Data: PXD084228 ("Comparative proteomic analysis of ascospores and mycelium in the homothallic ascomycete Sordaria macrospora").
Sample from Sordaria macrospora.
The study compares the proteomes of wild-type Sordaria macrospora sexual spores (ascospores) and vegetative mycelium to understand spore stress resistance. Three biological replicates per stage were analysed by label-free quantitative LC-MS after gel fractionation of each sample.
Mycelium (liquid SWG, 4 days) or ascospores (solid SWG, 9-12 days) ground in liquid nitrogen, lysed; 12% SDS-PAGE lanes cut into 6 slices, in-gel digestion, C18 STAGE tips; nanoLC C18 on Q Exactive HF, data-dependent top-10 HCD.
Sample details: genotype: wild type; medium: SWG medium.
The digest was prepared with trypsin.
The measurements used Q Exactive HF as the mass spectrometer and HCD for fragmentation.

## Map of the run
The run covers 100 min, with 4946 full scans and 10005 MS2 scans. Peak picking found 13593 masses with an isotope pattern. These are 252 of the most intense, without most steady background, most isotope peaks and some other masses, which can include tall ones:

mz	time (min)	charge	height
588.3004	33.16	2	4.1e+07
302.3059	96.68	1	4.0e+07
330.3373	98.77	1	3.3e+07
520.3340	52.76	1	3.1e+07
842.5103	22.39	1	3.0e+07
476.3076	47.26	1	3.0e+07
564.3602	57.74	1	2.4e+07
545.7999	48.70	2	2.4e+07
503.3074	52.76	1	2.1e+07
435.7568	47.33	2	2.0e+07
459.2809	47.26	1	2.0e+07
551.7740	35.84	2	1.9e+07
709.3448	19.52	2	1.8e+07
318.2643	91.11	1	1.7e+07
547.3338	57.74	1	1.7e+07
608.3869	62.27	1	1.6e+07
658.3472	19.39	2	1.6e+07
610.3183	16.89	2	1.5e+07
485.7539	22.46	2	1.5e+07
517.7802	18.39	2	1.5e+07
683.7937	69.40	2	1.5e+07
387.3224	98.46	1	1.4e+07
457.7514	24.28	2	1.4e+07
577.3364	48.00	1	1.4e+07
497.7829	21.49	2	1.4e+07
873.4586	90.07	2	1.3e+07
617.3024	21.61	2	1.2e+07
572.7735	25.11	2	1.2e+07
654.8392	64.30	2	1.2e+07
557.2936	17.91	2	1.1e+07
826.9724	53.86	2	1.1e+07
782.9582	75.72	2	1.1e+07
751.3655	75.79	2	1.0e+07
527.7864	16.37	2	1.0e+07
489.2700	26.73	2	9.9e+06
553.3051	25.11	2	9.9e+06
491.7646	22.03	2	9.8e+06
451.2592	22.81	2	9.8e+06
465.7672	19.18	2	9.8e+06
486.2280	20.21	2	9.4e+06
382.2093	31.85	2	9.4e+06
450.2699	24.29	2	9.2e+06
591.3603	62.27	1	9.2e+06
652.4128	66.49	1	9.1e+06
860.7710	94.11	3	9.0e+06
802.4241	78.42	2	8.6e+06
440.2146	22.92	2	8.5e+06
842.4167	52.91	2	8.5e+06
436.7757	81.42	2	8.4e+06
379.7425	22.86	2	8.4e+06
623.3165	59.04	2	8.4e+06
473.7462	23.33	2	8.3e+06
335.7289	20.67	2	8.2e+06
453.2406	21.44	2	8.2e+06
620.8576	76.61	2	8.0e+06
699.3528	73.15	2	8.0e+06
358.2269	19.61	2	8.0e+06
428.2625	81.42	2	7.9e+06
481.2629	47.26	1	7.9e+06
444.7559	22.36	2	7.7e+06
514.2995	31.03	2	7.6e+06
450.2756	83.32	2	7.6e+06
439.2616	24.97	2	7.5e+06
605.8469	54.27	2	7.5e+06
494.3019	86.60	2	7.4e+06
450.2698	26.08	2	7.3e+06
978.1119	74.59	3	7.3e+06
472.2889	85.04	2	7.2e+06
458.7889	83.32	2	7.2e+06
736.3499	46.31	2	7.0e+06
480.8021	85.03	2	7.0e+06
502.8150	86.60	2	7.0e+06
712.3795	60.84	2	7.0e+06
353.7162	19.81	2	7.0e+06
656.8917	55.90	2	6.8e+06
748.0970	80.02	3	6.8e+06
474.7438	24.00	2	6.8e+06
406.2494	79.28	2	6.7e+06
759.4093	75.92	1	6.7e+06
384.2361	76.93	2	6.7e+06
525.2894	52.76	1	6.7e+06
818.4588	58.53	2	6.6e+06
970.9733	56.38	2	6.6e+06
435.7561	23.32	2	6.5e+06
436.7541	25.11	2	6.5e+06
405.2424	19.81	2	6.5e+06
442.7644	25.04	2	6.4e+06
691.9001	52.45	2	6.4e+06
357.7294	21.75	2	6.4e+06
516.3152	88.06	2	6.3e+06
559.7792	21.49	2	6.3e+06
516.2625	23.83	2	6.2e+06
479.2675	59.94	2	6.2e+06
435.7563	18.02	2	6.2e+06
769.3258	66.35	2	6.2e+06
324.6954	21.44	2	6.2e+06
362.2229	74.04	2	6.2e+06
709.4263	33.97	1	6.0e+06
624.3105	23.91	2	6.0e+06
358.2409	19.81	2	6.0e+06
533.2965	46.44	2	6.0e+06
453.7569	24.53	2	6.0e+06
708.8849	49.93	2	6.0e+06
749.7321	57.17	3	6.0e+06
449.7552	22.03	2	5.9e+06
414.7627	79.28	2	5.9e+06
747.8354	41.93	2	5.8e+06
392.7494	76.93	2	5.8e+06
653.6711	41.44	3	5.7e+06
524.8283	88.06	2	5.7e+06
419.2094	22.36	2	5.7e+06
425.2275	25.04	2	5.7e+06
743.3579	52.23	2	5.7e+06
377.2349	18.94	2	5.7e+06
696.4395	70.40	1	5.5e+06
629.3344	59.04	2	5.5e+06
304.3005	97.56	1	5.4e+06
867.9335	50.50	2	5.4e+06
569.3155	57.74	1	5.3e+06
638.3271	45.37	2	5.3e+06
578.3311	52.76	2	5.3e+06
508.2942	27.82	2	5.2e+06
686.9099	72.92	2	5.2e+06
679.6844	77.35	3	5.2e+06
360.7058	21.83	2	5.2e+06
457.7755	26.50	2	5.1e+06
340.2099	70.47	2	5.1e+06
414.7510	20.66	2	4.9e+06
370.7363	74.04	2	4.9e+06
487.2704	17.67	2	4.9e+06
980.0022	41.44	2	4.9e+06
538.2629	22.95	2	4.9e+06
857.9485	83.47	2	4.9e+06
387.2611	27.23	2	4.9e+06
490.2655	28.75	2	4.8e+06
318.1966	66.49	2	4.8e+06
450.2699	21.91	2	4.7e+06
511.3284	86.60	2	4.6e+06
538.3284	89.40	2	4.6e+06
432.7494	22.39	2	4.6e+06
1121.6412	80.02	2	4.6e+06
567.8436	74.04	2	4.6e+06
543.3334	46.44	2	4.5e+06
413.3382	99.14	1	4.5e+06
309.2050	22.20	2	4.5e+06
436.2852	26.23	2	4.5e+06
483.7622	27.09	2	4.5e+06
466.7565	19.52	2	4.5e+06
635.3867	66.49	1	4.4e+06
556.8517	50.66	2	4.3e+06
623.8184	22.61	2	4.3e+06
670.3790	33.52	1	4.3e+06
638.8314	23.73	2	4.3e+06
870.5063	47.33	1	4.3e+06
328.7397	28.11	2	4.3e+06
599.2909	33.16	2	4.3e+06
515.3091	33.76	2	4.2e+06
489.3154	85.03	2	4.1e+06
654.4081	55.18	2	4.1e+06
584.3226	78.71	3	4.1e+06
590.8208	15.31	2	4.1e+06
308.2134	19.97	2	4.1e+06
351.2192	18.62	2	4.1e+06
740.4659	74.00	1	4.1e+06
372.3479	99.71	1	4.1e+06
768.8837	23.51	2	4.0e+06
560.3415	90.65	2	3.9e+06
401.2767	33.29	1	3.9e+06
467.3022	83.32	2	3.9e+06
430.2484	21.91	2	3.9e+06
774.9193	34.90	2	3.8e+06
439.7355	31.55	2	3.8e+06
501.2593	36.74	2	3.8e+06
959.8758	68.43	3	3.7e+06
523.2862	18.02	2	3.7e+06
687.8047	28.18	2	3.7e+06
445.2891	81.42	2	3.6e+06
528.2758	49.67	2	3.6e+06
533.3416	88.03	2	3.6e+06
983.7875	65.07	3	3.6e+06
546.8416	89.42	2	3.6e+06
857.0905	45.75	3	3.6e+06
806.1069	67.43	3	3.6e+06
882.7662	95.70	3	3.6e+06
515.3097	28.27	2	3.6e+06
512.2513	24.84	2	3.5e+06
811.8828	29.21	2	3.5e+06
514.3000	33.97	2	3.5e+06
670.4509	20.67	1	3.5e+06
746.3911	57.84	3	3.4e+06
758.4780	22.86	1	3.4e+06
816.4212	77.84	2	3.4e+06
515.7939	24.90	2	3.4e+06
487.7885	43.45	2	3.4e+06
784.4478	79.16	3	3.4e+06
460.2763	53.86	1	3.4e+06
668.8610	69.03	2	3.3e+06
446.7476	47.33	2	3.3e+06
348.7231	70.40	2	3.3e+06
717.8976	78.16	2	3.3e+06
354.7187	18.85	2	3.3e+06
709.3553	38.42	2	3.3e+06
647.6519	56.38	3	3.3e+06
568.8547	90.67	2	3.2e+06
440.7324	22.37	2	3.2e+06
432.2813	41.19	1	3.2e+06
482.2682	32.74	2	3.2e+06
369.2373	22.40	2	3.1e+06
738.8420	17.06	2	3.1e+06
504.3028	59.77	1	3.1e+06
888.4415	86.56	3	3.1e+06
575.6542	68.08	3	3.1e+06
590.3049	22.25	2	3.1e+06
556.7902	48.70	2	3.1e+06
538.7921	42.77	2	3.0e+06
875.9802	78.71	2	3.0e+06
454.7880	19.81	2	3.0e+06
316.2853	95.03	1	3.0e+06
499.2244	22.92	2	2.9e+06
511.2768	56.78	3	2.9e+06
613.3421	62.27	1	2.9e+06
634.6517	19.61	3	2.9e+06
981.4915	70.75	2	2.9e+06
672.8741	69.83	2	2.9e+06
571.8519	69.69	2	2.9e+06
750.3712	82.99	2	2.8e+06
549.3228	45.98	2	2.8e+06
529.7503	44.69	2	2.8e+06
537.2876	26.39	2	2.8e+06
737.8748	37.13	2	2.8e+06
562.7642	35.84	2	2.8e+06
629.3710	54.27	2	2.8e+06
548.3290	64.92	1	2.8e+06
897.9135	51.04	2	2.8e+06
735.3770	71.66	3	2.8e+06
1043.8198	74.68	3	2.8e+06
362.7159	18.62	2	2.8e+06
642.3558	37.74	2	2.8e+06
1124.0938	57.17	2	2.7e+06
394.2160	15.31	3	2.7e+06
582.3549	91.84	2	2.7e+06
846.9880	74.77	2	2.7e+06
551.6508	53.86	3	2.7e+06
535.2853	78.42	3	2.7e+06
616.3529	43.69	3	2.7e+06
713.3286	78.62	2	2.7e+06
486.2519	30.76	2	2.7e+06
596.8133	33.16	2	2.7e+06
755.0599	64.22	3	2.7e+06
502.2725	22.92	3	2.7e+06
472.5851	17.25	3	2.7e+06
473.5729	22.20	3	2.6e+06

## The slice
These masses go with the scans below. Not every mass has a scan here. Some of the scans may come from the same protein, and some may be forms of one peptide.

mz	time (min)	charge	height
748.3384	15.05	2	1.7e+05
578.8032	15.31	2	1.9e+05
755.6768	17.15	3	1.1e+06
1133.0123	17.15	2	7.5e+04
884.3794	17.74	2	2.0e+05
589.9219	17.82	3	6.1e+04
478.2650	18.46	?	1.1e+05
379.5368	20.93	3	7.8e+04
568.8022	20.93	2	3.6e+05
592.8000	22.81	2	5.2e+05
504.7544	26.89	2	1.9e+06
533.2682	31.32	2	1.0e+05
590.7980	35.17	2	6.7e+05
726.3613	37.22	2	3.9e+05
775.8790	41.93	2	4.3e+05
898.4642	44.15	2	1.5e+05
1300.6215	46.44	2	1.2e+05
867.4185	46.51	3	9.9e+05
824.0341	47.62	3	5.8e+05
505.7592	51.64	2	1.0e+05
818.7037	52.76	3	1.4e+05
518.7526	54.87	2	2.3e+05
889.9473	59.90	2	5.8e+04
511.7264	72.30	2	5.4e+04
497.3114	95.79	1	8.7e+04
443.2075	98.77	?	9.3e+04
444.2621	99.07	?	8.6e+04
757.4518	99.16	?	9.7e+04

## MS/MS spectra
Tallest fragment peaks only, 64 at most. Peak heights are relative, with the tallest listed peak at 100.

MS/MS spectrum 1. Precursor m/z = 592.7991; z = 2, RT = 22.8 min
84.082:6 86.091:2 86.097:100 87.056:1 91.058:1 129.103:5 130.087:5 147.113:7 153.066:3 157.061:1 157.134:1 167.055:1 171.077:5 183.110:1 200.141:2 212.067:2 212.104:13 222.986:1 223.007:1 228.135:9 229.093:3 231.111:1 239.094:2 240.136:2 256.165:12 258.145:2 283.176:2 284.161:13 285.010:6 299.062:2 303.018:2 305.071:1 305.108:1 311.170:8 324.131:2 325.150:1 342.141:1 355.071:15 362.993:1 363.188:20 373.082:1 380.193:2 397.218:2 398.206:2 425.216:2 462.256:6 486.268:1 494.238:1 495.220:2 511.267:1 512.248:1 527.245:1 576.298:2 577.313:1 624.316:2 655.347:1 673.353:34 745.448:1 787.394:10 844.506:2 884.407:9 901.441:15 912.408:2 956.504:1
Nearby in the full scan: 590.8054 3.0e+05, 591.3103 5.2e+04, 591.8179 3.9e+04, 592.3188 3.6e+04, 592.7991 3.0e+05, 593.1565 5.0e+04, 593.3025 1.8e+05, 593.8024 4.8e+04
Peptide call: (+27.99)-AAINNPNVSEK 80%
Protein: Conidiation-specific protein 6 (SMACR_03185, A0A8S9A3E4), if the peptide is right
Interpreted peaks: 86.097 imm(L/I), 673.353 y6, 363.188 y3, 901.441 y8, 284.161 b3, 212.104 internal NP, 256.165 a3, 787.394 y7, 228.135 internal IN, 884.407 y8-NH3, 311.170 internal PNV, 147.113 y1, 462.256 y4, 84.082 imm(K-NH3), 130.087 y1-NH3, 129.103 y1-H2O, 171.077 b2, 229.093 internal NN, 153.066 b2-H2O, 398.206 b4, 380.193 b4-H2O, 200.141 internal IN-CO, 495.220 b5-NH3, 425.216 internal NPNV, 258.145 y2-H2O, 576.298 y5, 494.238 b5-H2O, 527.245 internal PNVSE, 87.056 imm(N), 655.347 y6-H2O, 512.248 b5

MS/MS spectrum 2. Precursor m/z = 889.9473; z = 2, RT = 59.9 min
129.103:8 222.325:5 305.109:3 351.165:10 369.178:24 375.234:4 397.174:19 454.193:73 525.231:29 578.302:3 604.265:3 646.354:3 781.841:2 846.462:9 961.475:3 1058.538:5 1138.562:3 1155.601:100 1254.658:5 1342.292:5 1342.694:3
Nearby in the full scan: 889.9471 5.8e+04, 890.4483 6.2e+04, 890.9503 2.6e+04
Peptide call: (-17.03)-QEGVGAVPPDSLAAESIR 90%
Protein: Uncharacterized protein (SMACR_06294, A0A8S9A3K9)
Interpreted peaks: 1155.601 y11, 454.193 b5, 525.231 b6, 369.178 a4, 397.174 b4, 846.462 y8, 1254.658 y12, 1058.538 y10, 375.234 y3, 578.302 y11(2+), 646.354 y6, 1138.562 y11-NH3

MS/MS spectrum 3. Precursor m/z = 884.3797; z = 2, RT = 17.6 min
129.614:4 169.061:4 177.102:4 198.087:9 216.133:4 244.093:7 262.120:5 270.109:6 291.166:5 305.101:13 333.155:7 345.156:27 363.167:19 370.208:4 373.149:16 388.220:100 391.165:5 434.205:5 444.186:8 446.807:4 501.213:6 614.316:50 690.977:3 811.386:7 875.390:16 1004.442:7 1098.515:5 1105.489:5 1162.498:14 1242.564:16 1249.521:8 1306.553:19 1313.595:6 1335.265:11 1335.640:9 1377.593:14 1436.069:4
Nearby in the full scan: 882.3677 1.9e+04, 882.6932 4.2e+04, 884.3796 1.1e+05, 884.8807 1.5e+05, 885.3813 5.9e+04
Peptide call: EGGFAGSGTEGGM(+15.99)PEPGSK 99%
Protein: Uncharacterized protein (SMACR_06294, A0A8S9A3K9)
Interpreted peaks: 388.220 y4, 614.316 y6, 363.167 a4, 1306.553 y14, 1242.564 y14-CH4SO, 875.390 y9, 373.149 b4-H2O, 1377.593 y15, 1162.498 y12, 444.186 b5-H2O, 1249.521 y13, 244.093 b3, 1004.442 y10, 333.155 internal GGFA, 501.213 b6-H2O, 1313.595 y15-CH4SO, 391.165 b4, 291.166 y3, 262.120 internal GGF, 1105.489 y11, 216.133 y2-H2O, 169.061 b2-H2O, 370.208 y4-H2O

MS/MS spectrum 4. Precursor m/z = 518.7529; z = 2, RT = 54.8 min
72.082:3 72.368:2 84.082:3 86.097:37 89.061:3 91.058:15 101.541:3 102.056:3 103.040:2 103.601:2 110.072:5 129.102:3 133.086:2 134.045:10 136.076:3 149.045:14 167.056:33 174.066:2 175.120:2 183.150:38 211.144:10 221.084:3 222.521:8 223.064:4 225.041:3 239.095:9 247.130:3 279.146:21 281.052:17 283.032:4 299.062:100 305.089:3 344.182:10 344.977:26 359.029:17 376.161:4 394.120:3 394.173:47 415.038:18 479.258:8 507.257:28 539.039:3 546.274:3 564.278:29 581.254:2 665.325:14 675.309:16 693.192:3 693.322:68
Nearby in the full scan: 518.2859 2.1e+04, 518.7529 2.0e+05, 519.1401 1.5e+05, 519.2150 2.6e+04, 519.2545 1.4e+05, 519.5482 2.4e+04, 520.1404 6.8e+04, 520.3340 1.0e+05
Peptide call: (+27.99)-LHDLGEPID 90%
Protein: Conidiation-specific protein 6 (SMACR_03185, A0A8S9A3E4)
Interpreted peaks: 693.322 b6, 394.173 b3, 183.150 internal PI-CO, 86.097 imm(L/I), 564.278 b5, 507.257 b4, 279.146 b2, 675.309 b6-H2O, 665.325 a6, 134.045 y1, 211.144 internal PI, 344.182 y3, 110.072 imm(H), 376.161 b3-H2O, 102.056 imm(E), 546.274 b5-H2O, 247.130 y2

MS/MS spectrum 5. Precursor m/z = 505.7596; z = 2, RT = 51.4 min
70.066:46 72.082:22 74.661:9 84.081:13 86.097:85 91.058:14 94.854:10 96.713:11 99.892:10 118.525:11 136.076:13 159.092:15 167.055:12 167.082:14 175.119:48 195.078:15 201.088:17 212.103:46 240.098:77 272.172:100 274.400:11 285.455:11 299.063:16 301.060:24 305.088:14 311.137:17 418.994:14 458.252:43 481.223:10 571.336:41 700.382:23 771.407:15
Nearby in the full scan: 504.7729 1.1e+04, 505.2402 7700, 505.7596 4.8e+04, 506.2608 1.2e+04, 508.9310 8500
Peptide call: no peptide assigned

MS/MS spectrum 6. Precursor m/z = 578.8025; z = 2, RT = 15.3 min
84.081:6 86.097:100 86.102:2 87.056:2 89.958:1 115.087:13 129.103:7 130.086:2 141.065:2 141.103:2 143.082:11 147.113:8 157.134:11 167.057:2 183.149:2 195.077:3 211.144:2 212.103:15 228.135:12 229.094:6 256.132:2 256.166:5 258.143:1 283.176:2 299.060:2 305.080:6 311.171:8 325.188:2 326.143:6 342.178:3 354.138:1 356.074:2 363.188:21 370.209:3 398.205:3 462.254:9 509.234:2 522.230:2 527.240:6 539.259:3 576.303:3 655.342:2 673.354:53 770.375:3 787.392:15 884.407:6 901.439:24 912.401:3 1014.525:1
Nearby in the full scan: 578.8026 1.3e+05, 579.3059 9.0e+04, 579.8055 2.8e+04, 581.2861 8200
Peptide call: AAINNPNVSEK 99%
Protein: Conidiation-specific protein 6 (SMACR_03185, A0A8S9A3E4)
Interpreted peaks: 86.097 imm(L/I), 673.354 y6, 901.439 y8, 363.188 y3, 212.103 internal NP, 787.392 y7, 115.087 a2, 228.135 internal IN, 143.082 b2, 462.254 y4, 147.113 y1, 311.171 internal PNV, 129.103 y1-H2O, 229.094 internal NN, 884.407 y8-NH3, 84.081 imm(K-NH3), 256.166 b3, 770.375 y7-NH3, 576.303 y5, 370.209 b4, 342.178 internal INN, 398.205 internal PNVS, 87.056 imm(N), 130.086 y1-NH3, 655.342 y6-H2O, 258.143 y2-H2O, 1014.525 y9

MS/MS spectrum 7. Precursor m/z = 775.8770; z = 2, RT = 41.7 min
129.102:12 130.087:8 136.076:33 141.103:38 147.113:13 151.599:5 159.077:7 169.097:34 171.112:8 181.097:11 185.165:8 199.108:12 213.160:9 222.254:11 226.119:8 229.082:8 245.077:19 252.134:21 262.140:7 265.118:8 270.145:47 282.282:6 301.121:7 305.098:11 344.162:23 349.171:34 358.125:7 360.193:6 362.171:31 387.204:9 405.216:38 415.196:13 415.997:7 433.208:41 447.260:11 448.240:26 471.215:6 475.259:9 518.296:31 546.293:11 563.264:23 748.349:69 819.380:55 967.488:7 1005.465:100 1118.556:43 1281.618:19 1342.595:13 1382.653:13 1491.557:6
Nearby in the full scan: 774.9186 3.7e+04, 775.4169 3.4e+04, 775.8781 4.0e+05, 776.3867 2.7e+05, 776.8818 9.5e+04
Peptide call: APTYIWAGQDVSDK 99%
Protein: Uncharacterized protein (SMACR_06294, A0A8S9A3K9)
Interpreted peaks: 1005.465 y9, 748.349 y7, 819.380 y8, 270.145 b3, 1118.556 y10, 433.208 b4, 141.103 a2, 405.216 a4, 169.097 b2, 349.171 y3, 136.076 imm(Y), 362.171 internal PTY, 518.296 a5, 448.240 y4, 563.264 y5, 344.162 internal PTY-H2O, 252.134 b3-H2O, 1281.618 y11, 147.113 y1, 415.196 b4-H2O, 1382.653 y12, 199.108 internal PT, 129.102 y1-H2O, 181.097 internal PT-H2O, 546.293 b5, 475.259 internal PTYI, 265.118 internal TY, 130.087 y1-NH3, 171.112 internal PT-CO, 262.140 y2

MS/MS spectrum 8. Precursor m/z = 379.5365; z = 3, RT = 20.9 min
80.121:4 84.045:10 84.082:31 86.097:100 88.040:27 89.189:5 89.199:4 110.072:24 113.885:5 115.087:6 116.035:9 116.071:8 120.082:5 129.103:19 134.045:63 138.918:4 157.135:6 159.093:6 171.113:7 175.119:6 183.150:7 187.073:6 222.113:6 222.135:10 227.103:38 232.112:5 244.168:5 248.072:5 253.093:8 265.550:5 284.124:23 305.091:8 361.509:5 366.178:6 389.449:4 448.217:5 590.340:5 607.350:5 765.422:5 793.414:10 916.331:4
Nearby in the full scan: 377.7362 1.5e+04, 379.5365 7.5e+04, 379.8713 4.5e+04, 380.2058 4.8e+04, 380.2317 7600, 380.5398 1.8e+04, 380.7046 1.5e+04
Compared with scan 4, this peptide measures about 100.10 Da heavier. Recurring here: that scan's y1. Moved by the same mass: scan 4's b4 to 607.350 (b5 here), b6 to 793.414 (b7 here).
Peptide call: KLHDLGEPID 90%
Protein: Conidiation-specific protein 6 (SMACR_03185, A0A8S9A3E4)
Interpreted peaks: 86.097 imm(L/I), 134.045 y1, 227.103 internal EP, 84.082 imm(K-NH3), 88.040 imm(D), 110.072 imm(H), 284.124 internal GEP, 793.414 b7, 84.045 imm(E-H2O), 116.035 y1-H2O, 253.093 internal HD, 171.113 internal LG, 187.073 internal GE, 366.178 internal LHD, 765.422 a7, 590.340 b5-NH3, 448.217 y8(2+), 607.350 b5

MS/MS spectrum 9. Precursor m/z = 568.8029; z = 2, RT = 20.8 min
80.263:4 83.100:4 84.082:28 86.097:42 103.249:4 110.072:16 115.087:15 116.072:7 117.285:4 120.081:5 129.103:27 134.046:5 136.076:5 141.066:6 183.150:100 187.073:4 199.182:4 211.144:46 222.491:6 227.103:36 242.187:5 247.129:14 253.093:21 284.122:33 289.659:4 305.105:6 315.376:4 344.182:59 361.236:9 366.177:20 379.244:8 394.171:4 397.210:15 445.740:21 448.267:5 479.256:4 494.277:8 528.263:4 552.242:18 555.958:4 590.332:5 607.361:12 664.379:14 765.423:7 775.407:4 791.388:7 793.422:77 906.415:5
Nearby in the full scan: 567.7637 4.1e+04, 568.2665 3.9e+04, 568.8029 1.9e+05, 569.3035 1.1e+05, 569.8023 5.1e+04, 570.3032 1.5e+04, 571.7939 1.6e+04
The same neutral mass as scan 8, at another charge and at about the same time. Shared peaks include that scan's b5, b7 and y1.
Peptide call: KLHDLGEPID 99%
Protein: Conidiation-specific protein 6 (SMACR_03185, A0A8S9A3E4)
Interpreted peaks: 183.150 internal PI-CO, 793.422 b7, 344.182 y3, 211.144 internal PI, 86.097 imm(L/I), 227.103 internal EP, 284.122 internal GEP, 84.082 imm(K-NH3), 445.740 b8(2+), 253.093 internal HD, 366.177 internal LHD, 110.072 imm(H), 397.210 b7(2+), 247.129 y2, 664.379 b6, 607.361 b5, 361.236 b3-H2O, 379.244 b3, 494.277 b4, 765.423 a7, 242.187 b2, 134.046 y1, 590.332 b5-NH3, 775.407 b7-H2O, 187.073 internal GE

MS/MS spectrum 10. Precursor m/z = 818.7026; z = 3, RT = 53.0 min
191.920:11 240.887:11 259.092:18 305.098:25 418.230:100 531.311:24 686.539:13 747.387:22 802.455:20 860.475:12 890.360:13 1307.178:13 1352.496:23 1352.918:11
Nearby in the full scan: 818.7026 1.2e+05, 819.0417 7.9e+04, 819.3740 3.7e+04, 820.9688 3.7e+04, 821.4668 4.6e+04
Peptide call: MPQESTTDM(+15.99)AEEEVLTDIPSSK 40%; M(+15.99)PQESTTDMAEEEVLTDIPSSK 20%
The site of the modification is ambiguous.
Protein: Conidiation-specific protein 6 (SMACR_03185, A0A8S9A3E4), if the peptide is right
Interpreted peaks, taking the likeliest candidate: 418.230 y4, 531.311 y5, 747.387 y7, 259.092 internal EE, 890.360 b8, 860.475 y8

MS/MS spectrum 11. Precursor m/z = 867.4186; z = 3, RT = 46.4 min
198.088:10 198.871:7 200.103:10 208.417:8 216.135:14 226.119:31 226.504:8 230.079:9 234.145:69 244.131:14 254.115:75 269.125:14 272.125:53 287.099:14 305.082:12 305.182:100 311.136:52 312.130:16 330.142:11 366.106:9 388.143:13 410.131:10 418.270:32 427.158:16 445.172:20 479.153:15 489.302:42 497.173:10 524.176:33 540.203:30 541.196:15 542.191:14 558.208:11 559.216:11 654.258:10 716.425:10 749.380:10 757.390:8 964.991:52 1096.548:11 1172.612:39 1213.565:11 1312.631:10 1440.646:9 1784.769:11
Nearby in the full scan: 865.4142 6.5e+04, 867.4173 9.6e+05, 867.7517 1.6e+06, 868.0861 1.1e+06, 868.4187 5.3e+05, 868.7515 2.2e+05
Peptide call: (+42.01)-AGTGNDNPGNFANRPTEEVQAIASK 90%
Protein: Conidiation-specific protein 10 (SMACR_03018, A0A8S8ZJL9)
Interpreted peaks: 305.182 y3, 254.115 b3-H2O, 234.145 y2, 272.125 b3, 311.136 b4-H2O, 964.991 y18(2+), 489.302 y5, 1172.612 y11, 418.270 y4, 540.203 b6-H2O, 541.196 b6-NH3, 244.131 a3, 287.099 internal GND, 216.135 y2-H2O, 269.125 internal NPG, 388.143 internal TGND, 330.142 internal GTGN, 558.208 b6, 716.425 y7, 654.258 b7-H2O, 200.103 internal QA, 230.079 internal ND, 757.390 y14(2+)

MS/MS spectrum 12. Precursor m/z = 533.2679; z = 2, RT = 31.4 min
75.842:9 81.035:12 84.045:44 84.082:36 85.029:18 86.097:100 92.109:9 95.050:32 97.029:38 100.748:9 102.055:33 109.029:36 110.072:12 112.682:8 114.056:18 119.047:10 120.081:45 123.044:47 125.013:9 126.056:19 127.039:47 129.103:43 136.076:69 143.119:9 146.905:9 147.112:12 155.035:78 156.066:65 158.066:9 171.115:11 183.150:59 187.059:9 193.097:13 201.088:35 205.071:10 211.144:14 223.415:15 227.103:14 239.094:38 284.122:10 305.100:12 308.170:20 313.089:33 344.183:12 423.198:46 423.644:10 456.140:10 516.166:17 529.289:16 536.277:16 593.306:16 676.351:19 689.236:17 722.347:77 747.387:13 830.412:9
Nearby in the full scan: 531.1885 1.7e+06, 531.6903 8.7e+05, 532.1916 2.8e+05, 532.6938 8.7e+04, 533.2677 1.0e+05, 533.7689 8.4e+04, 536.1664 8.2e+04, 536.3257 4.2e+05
Against scan 4, this peptide measures about 29.03 Da heavier. Shared peaks include that scan's y3. Moved by the same mass: scan 4's b2 to 308.170, b3 to 423.198, b4 to 536.277, b5 to 593.306, b6 to 722.347.
Peptide call: LH(+57.02)DLGEPID 60%; (+57.02)-LHDLGEPID 25%
The site of the modification is ambiguous.
Protein: Conidiation-specific protein 6 (SMACR_03185, A0A8S9A3E4)
Interpreted peaks, taking the likeliest candidate: 86.097 imm(L/I), 722.347 b6, 423.198 b3, 84.045 imm(E-H2O), 102.055 imm(E), 308.170 b2, 593.306 b5, 536.277 b4, 110.072 imm(H), 344.183 y3, 284.122 internal GEP

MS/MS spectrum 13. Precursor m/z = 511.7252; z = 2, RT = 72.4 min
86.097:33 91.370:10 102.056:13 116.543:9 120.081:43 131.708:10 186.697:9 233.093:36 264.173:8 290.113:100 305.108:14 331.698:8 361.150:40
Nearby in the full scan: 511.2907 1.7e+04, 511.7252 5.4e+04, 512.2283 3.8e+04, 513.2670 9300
Peptide call: (+27.99)-GFGALGGDTEA 40%
Protein: Uncharacterized protein (SMACR_06294, A0A8S9A3K9), if the peptide is right
Interpreted peaks: 290.113 b3, 120.081 imm(F), 361.150 b4, 233.093 b2, 86.097 imm(L/I), 102.056 imm(E)

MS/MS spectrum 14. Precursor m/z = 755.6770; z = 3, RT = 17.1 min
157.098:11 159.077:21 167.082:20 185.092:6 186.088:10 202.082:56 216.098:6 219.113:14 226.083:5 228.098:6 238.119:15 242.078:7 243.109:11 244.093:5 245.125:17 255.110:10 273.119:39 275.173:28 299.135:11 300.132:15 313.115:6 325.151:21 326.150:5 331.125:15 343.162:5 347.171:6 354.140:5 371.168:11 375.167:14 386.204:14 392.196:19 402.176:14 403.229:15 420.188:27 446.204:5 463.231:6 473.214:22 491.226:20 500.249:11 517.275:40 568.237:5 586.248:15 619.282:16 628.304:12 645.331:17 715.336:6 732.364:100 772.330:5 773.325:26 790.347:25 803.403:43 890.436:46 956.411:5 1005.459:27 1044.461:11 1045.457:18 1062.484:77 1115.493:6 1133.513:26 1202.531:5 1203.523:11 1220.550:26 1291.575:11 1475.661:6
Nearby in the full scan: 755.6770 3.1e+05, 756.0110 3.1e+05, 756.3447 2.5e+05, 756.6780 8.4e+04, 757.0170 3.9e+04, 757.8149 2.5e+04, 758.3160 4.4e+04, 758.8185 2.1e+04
Peptide call: SGGAFAQGNPSASAGDSASQNQGAK 99%
Protein: Uncharacterized protein (SMACR_06294, A0A8S9A3K9)
Interpreted peaks: 732.364 y7, 1062.484 y11, 202.082 b3, 890.436 y9, 803.403 y8, 517.275 y5, 273.119 b4, 275.173 y3, 1005.459 y10, 420.188 b5, 1133.513 y12, 1220.550 y13, 773.325 b9-NH3, 790.347 b9, 473.214 b6-H2O, 159.077 internal SA, 167.082 internal PS-H2O, 491.226 b6, 392.196 a5, 1045.457 b12, 645.331 y6, 245.125 a4, 619.282 b7, 300.132 internal QGN, 403.229 y4, 331.125 internal SAGD, 219.113 internal AF, 386.204 y4-NH3, 402.176 b5-H2O, 628.304 y6-NH3, 371.168 internal QNQ, 1291.575 y14, 157.098 internal PS-CO, 500.249 y5-NH3, 1044.461 y11-H2O, 243.109 internal QN, 299.135 internal NPS, 1203.523 b14, 255.110 b4-H2O, 186.088 internal QG, 347.171 internal FAQ, 185.092 internal PS, 715.336 y7-NH3, 1115.493 b13-NH3, 463.231 a6, 1475.661 y16, 216.098 internal SQ, 772.330 b9-H2O, 956.411 b11-H2O, 1202.531 y13-H2O, 244.093 internal AGD, 343.162 internal PSAS

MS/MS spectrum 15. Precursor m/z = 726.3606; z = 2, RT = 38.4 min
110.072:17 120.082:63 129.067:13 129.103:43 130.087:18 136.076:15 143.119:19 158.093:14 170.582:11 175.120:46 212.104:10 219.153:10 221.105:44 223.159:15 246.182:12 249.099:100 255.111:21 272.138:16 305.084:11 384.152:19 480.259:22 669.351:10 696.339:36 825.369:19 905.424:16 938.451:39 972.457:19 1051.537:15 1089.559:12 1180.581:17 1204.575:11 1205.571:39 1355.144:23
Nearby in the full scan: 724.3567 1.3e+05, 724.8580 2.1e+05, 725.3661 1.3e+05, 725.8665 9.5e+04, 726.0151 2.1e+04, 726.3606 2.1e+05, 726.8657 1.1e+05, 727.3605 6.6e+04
Peptide call: DREILESEFGTR 99%
Protein: Conidiation-specific protein 6 (SMACR_03185, A0A8S9A3E4)
Interpreted peaks: 120.082 imm(F), 175.120 y1, 938.451 y8, 696.339 y6, 480.259 y4, 255.111 b2-NH3, 825.369 y7, 972.457 b8, 384.152 b3-NH3, 1180.581 y10, 272.138 b2, 1051.537 y9, 158.093 y1-NH3

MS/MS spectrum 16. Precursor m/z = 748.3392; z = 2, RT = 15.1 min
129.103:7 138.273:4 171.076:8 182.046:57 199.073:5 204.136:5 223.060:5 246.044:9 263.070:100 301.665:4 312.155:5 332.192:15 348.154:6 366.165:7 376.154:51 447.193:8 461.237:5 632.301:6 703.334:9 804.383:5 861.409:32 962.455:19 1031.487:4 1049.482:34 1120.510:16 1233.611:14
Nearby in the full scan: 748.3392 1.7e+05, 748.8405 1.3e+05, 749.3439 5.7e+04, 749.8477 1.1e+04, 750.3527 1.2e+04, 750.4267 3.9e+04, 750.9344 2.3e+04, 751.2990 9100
Peptide call: DM(+15.99)LASTGTAGNEGAGK 99%
Protein: Uncharacterized protein (SMACR_06294, A0A8S9A3K9)
Interpreted peaks: 263.070 b2, 376.154 b3, 1049.482 y12, 861.409 y10, 962.455 y11, 1120.510 y13, 332.192 y4, 1233.611 y14, 703.334 y8, 447.193 b4, 129.103 y1-H2O, 632.301 y7, 348.154 a3, 204.136 y2, 804.383 y9, 199.073 b2-CH4SO, 461.237 y5, 312.155 b3-CH4SO, 1031.487 y12-H2O

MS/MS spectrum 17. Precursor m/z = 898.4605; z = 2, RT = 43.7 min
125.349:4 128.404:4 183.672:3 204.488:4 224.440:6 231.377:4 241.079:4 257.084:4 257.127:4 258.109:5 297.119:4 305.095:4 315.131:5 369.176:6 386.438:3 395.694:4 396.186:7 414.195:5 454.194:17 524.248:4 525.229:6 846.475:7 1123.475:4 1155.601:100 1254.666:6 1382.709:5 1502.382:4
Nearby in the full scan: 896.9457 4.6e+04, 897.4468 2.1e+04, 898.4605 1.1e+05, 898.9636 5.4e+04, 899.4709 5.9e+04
Relative to scan 2, the neutral mass is about 17.03 Da heavier. Shared peaks include scan 2's y8, y11 and y12. Shifted by that mass: that scan's b4 to 414.195.
Peptide call: QEGVGAVPPDSLAAESIR 90%
Protein: Uncharacterized protein (SMACR_06294, A0A8S9A3K9)
Interpreted peaks: 1155.601 y11, 454.194 b5-NH3, 396.186 b4-H2O, 846.475 y8, 1254.666 y12, 525.229 b6-NH3, 1382.709 y14, 414.195 b4, 315.131 b3, 258.109 b2, 241.079 b2-NH3, 524.248 b6-H2O, 297.119 b3-H2O

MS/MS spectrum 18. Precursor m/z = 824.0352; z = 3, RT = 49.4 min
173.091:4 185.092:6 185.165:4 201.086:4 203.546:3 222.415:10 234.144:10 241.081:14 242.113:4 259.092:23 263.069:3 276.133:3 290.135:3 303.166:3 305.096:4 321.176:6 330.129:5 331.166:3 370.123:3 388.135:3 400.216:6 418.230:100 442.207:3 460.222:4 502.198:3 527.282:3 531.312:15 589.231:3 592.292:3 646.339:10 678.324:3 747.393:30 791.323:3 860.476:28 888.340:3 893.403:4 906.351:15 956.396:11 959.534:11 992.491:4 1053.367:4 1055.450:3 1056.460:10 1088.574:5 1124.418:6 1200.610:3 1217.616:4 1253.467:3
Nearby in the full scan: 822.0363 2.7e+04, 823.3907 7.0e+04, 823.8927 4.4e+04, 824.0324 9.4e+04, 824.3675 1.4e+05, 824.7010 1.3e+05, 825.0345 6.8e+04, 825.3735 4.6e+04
Peptide call: M(+15.99)PQESTTDM(+15.99)AEEEVLTDIPSSK 99%
Protein: Conidiation-specific protein 6 (SMACR_03185, A0A8S9A3E4)
Interpreted peaks: 418.230 y4, 747.393 y7, 860.476 y8, 259.092 internal EE, 906.351 b8, 531.312 y5, 241.081 internal EE-H2O, 959.534 y9, 234.144 y2, 646.339 y6, 321.176 y3, 1124.418 b10, 400.216 y4-H2O, 185.092 internal PS, 1088.574 y10, 330.129 internal AEE, 1217.616 y11, 173.091 internal AE-CO, 1053.367 b9, 201.086 internal AE, 1253.467 b11, 388.135 internal EEE, 263.069 internal DM(+15.99), 502.198 b4, 791.323 b7, 370.123 internal EEE-H2O, 1200.610 y11-NH3, 589.231 b5, 888.340 b8-H2O, 303.166 y3-H2O, 290.135 internal STT

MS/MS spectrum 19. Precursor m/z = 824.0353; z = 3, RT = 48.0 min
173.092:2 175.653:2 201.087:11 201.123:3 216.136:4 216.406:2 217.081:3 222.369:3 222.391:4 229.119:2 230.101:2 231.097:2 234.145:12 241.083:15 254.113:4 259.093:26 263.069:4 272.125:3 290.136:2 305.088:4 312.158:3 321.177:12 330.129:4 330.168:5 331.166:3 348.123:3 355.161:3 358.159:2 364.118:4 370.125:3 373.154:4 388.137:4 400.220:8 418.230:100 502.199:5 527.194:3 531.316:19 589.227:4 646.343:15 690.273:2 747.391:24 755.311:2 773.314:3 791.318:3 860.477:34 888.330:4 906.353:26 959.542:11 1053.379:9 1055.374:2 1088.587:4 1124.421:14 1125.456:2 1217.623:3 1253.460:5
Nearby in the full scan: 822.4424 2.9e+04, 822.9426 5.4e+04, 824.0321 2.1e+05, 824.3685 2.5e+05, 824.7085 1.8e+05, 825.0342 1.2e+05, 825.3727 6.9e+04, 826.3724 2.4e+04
Same precursor as scan 18. Shared peaks include that scan's y4, y5, y6, y7, y8, y9, y10 and y11.
Peptide call: M(+15.99)PQESTTDM(+15.99)AEEEVLTDIPSSK 99%
Protein: Conidiation-specific protein 6 (SMACR_03185, A0A8S9A3E4)
Interpreted peaks: 418.230 y4, 860.477 y8, 259.093 internal EE, 906.353 b8, 747.391 y7, 531.316 y5, 241.083 internal EE-H2O, 646.343 y6, 1124.421 b10, 321.177 y3, 234.145 y2, 959.542 y9, 201.087 internal AE, 1053.379 b9, 400.220 y4-H2O, 502.199 b4, 330.168 internal LTD, 1253.460 b11, 1088.587 y10, 330.129 internal AEE, 388.137 internal EEE, 254.113 internal PSS-H2O, 263.069 internal DM(+15.99), 364.118 internal TDM(+15.99), 888.330 b8-H2O, 216.136 y2-H2O, 373.154 b3, 589.227 b5, 1217.623 y11, 370.125 internal EEE-H2O, 773.314 b7-H2O, 201.123 internal EV-CO, 348.123 internal M(+15.99)AE, 217.081 internal ES, 272.125 internal PSS, 791.318 b7, 312.158 internal LTD-H2O, 355.161 internal PQE, 690.273 b6, 231.097 internal EE-CO, 173.092 internal AE-CO, 290.136 internal STT, 358.159 internal EEV, 229.119 internal EV

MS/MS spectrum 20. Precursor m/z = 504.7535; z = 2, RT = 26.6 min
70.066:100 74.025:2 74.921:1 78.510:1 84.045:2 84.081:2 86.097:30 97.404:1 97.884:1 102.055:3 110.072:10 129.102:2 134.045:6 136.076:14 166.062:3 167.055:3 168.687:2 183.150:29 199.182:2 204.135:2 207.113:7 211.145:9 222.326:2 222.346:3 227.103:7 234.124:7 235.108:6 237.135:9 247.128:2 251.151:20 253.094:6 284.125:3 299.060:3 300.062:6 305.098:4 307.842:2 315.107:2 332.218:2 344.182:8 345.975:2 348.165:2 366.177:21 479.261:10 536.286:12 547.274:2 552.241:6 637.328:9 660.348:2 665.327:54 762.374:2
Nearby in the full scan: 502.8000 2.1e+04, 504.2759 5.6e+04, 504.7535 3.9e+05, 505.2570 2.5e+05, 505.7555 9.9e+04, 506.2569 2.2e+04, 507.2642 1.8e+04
Relative to scan 4, the neutral mass is about 28.00 Da lighter. Recurring here: that scan's y1, y2 and y3. Shifted by that mass: that scan's b2 to 251.151, b3 to 366.177, b4 to 479.261, b5 to 536.286, b6 to 665.327.
Peptide call: LHDLGEPID 99%
Protein: Conidiation-specific protein 6 (SMACR_03185, A0A8S9A3E4)
Interpreted peaks: 70.066 imm(P), 665.327 b6, 86.097 imm(L/I), 183.150 internal PI-CO, 366.177 b3, 251.151 b2, 536.286 b5, 110.072 imm(H), 479.261 b4, 211.145 internal PI, 637.328 a6, 344.182 y3, 227.103 internal EP, 134.045 y1, 253.094 internal HD, 284.125 internal GEP, 102.055 imm(E), 84.045 imm(E-H2O), 247.128 y2, 348.165 b3-H2O, 762.374 b7

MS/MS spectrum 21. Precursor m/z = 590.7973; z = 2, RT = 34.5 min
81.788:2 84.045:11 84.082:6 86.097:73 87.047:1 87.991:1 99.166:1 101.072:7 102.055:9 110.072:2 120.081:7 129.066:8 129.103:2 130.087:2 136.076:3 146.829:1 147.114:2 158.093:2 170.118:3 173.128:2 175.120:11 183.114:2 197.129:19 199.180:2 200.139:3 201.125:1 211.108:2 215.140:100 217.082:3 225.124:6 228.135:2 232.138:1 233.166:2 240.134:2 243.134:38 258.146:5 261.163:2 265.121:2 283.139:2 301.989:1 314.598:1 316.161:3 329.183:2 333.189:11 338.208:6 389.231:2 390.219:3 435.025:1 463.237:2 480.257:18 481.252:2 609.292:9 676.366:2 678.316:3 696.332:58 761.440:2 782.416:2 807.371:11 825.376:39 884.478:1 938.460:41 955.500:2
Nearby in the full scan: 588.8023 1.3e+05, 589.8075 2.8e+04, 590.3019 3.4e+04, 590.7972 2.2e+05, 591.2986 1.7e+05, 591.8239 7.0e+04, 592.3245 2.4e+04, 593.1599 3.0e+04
Against scan 15, this peptide measures about 271.13 Da lighter. Shared peaks include scan 15's y1, y4, y6, y7 and y8.
Peptide call: EILESEFGTR 99%
Protein: Conidiation-specific protein 6 (SMACR_03185, A0A8S9A3E4)
Interpreted peaks: 215.140 a2, 86.097 imm(L/I), 696.332 y6, 938.460 y8, 825.376 y7, 243.134 b2, 480.257 y4, 84.045 imm(E-H2O), 175.120 y1, 333.189 y3, 807.371 y7-H2O, 102.055 a1, 120.081 imm(F), 338.208 b3-H2O, 225.124 b2-H2O, 217.082 internal ES, 316.161 y3-NH3, 678.316 y6-H2O, 158.093 y1-NH3

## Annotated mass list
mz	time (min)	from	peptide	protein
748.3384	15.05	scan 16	DM(+15.99)LASTGTAGNEGAGK	Uncharacterized protein (A0A8S9A3K9)
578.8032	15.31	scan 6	AAINNPNVSEK	Conidiation-specific protein 6 (A0A8S9A3E4)
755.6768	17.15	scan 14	SGGAFAQGNPSASAGDSASQNQGAK	Uncharacterized protein (A0A8S9A3K9)
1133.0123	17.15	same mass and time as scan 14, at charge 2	SGGAFAQGNPSASAGDSASQNQGAK	Uncharacterized protein (A0A8S9A3K9)
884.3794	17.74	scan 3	EGGFAGSGTEGGM(+15.99)PEPGSK	Uncharacterized protein (A0A8S9A3K9)
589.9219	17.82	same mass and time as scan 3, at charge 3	EGGFAGSGTEGGM(+15.99)PEPGSK	Uncharacterized protein (A0A8S9A3K9)
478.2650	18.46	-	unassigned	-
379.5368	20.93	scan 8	KLHDLGEPID	Conidiation-specific protein 6 (A0A8S9A3E4)
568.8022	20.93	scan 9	KLHDLGEPID	Conidiation-specific protein 6 (A0A8S9A3E4)
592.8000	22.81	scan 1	(+27.99)-AAINNPNVSEK (uncertain)	Conidiation-specific protein 6 (A0A8S9A3E4), if the peptide is right
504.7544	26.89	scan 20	LHDLGEPID	Conidiation-specific protein 6 (A0A8S9A3E4)
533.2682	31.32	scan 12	LH(+57.02)DLGEPID (site uncertain)	Conidiation-specific protein 6 (A0A8S9A3E4)
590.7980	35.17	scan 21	EILESEFGTR	Conidiation-specific protein 6 (A0A8S9A3E4)
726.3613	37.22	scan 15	DREILESEFGTR	Conidiation-specific protein 6 (A0A8S9A3E4)
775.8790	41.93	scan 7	APTYIWAGQDVSDK	Uncharacterized protein (A0A8S9A3K9)
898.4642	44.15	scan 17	QEGVGAVPPDSLAAESIR	Uncharacterized protein (A0A8S9A3K9)
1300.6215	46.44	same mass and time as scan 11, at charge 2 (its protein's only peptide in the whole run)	(+42.01)-AGTGNDNPGNFANRPTEEVQAIASK	Conidiation-specific protein 10 (A0A8S8ZJL9) (rests on one peptide)
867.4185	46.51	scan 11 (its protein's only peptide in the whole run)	(+42.01)-AGTGNDNPGNFANRPTEEVQAIASK	Conidiation-specific protein 10 (A0A8S8ZJL9) (rests on one peptide)
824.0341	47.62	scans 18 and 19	M(+15.99)PQESTTDM(+15.99)AEEEVLTDIPSSK	Conidiation-specific protein 6 (A0A8S9A3E4)
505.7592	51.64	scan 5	unassigned	-
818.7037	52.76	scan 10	MPQESTTDM(+15.99)AEEEVLTDIPSSK (only a guess)	Conidiation-specific protein 6 (A0A8S9A3E4), if the peptide is right
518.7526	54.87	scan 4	(+27.99)-LHDLGEPID	Conidiation-specific protein 6 (A0A8S9A3E4)
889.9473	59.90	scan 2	(-17.03)-QEGVGAVPPDSLAAESIR	Uncharacterized protein (A0A8S9A3K9)
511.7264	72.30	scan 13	(+27.99)-GFGALGGDTEA (only a guess)	Uncharacterized protein (A0A8S9A3K9), if the peptide is right
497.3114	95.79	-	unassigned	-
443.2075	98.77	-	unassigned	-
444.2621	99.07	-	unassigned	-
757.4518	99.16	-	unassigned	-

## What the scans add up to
- Scans 2, 3, 7, 14, 16 and 17: 5 peptides of Uncharacterized protein (SMACR_06294, A0A8S9A3K9). These scans cover residues 14-56, 81-94, 104-122 and 132-147 of its 174 residues. Scan 13 may belong here too.
- Scans 4, 6, 8, 9, 12, 15, 18, 19, 20 and 21: 6 peptides of Conidiation-specific protein 6 (SMACR_03185, A0A8S9A3E4). These scans cover residues 58-91, 141-151 and 159-168 of its 168 residues. Scans 1 and 10 may belong here too.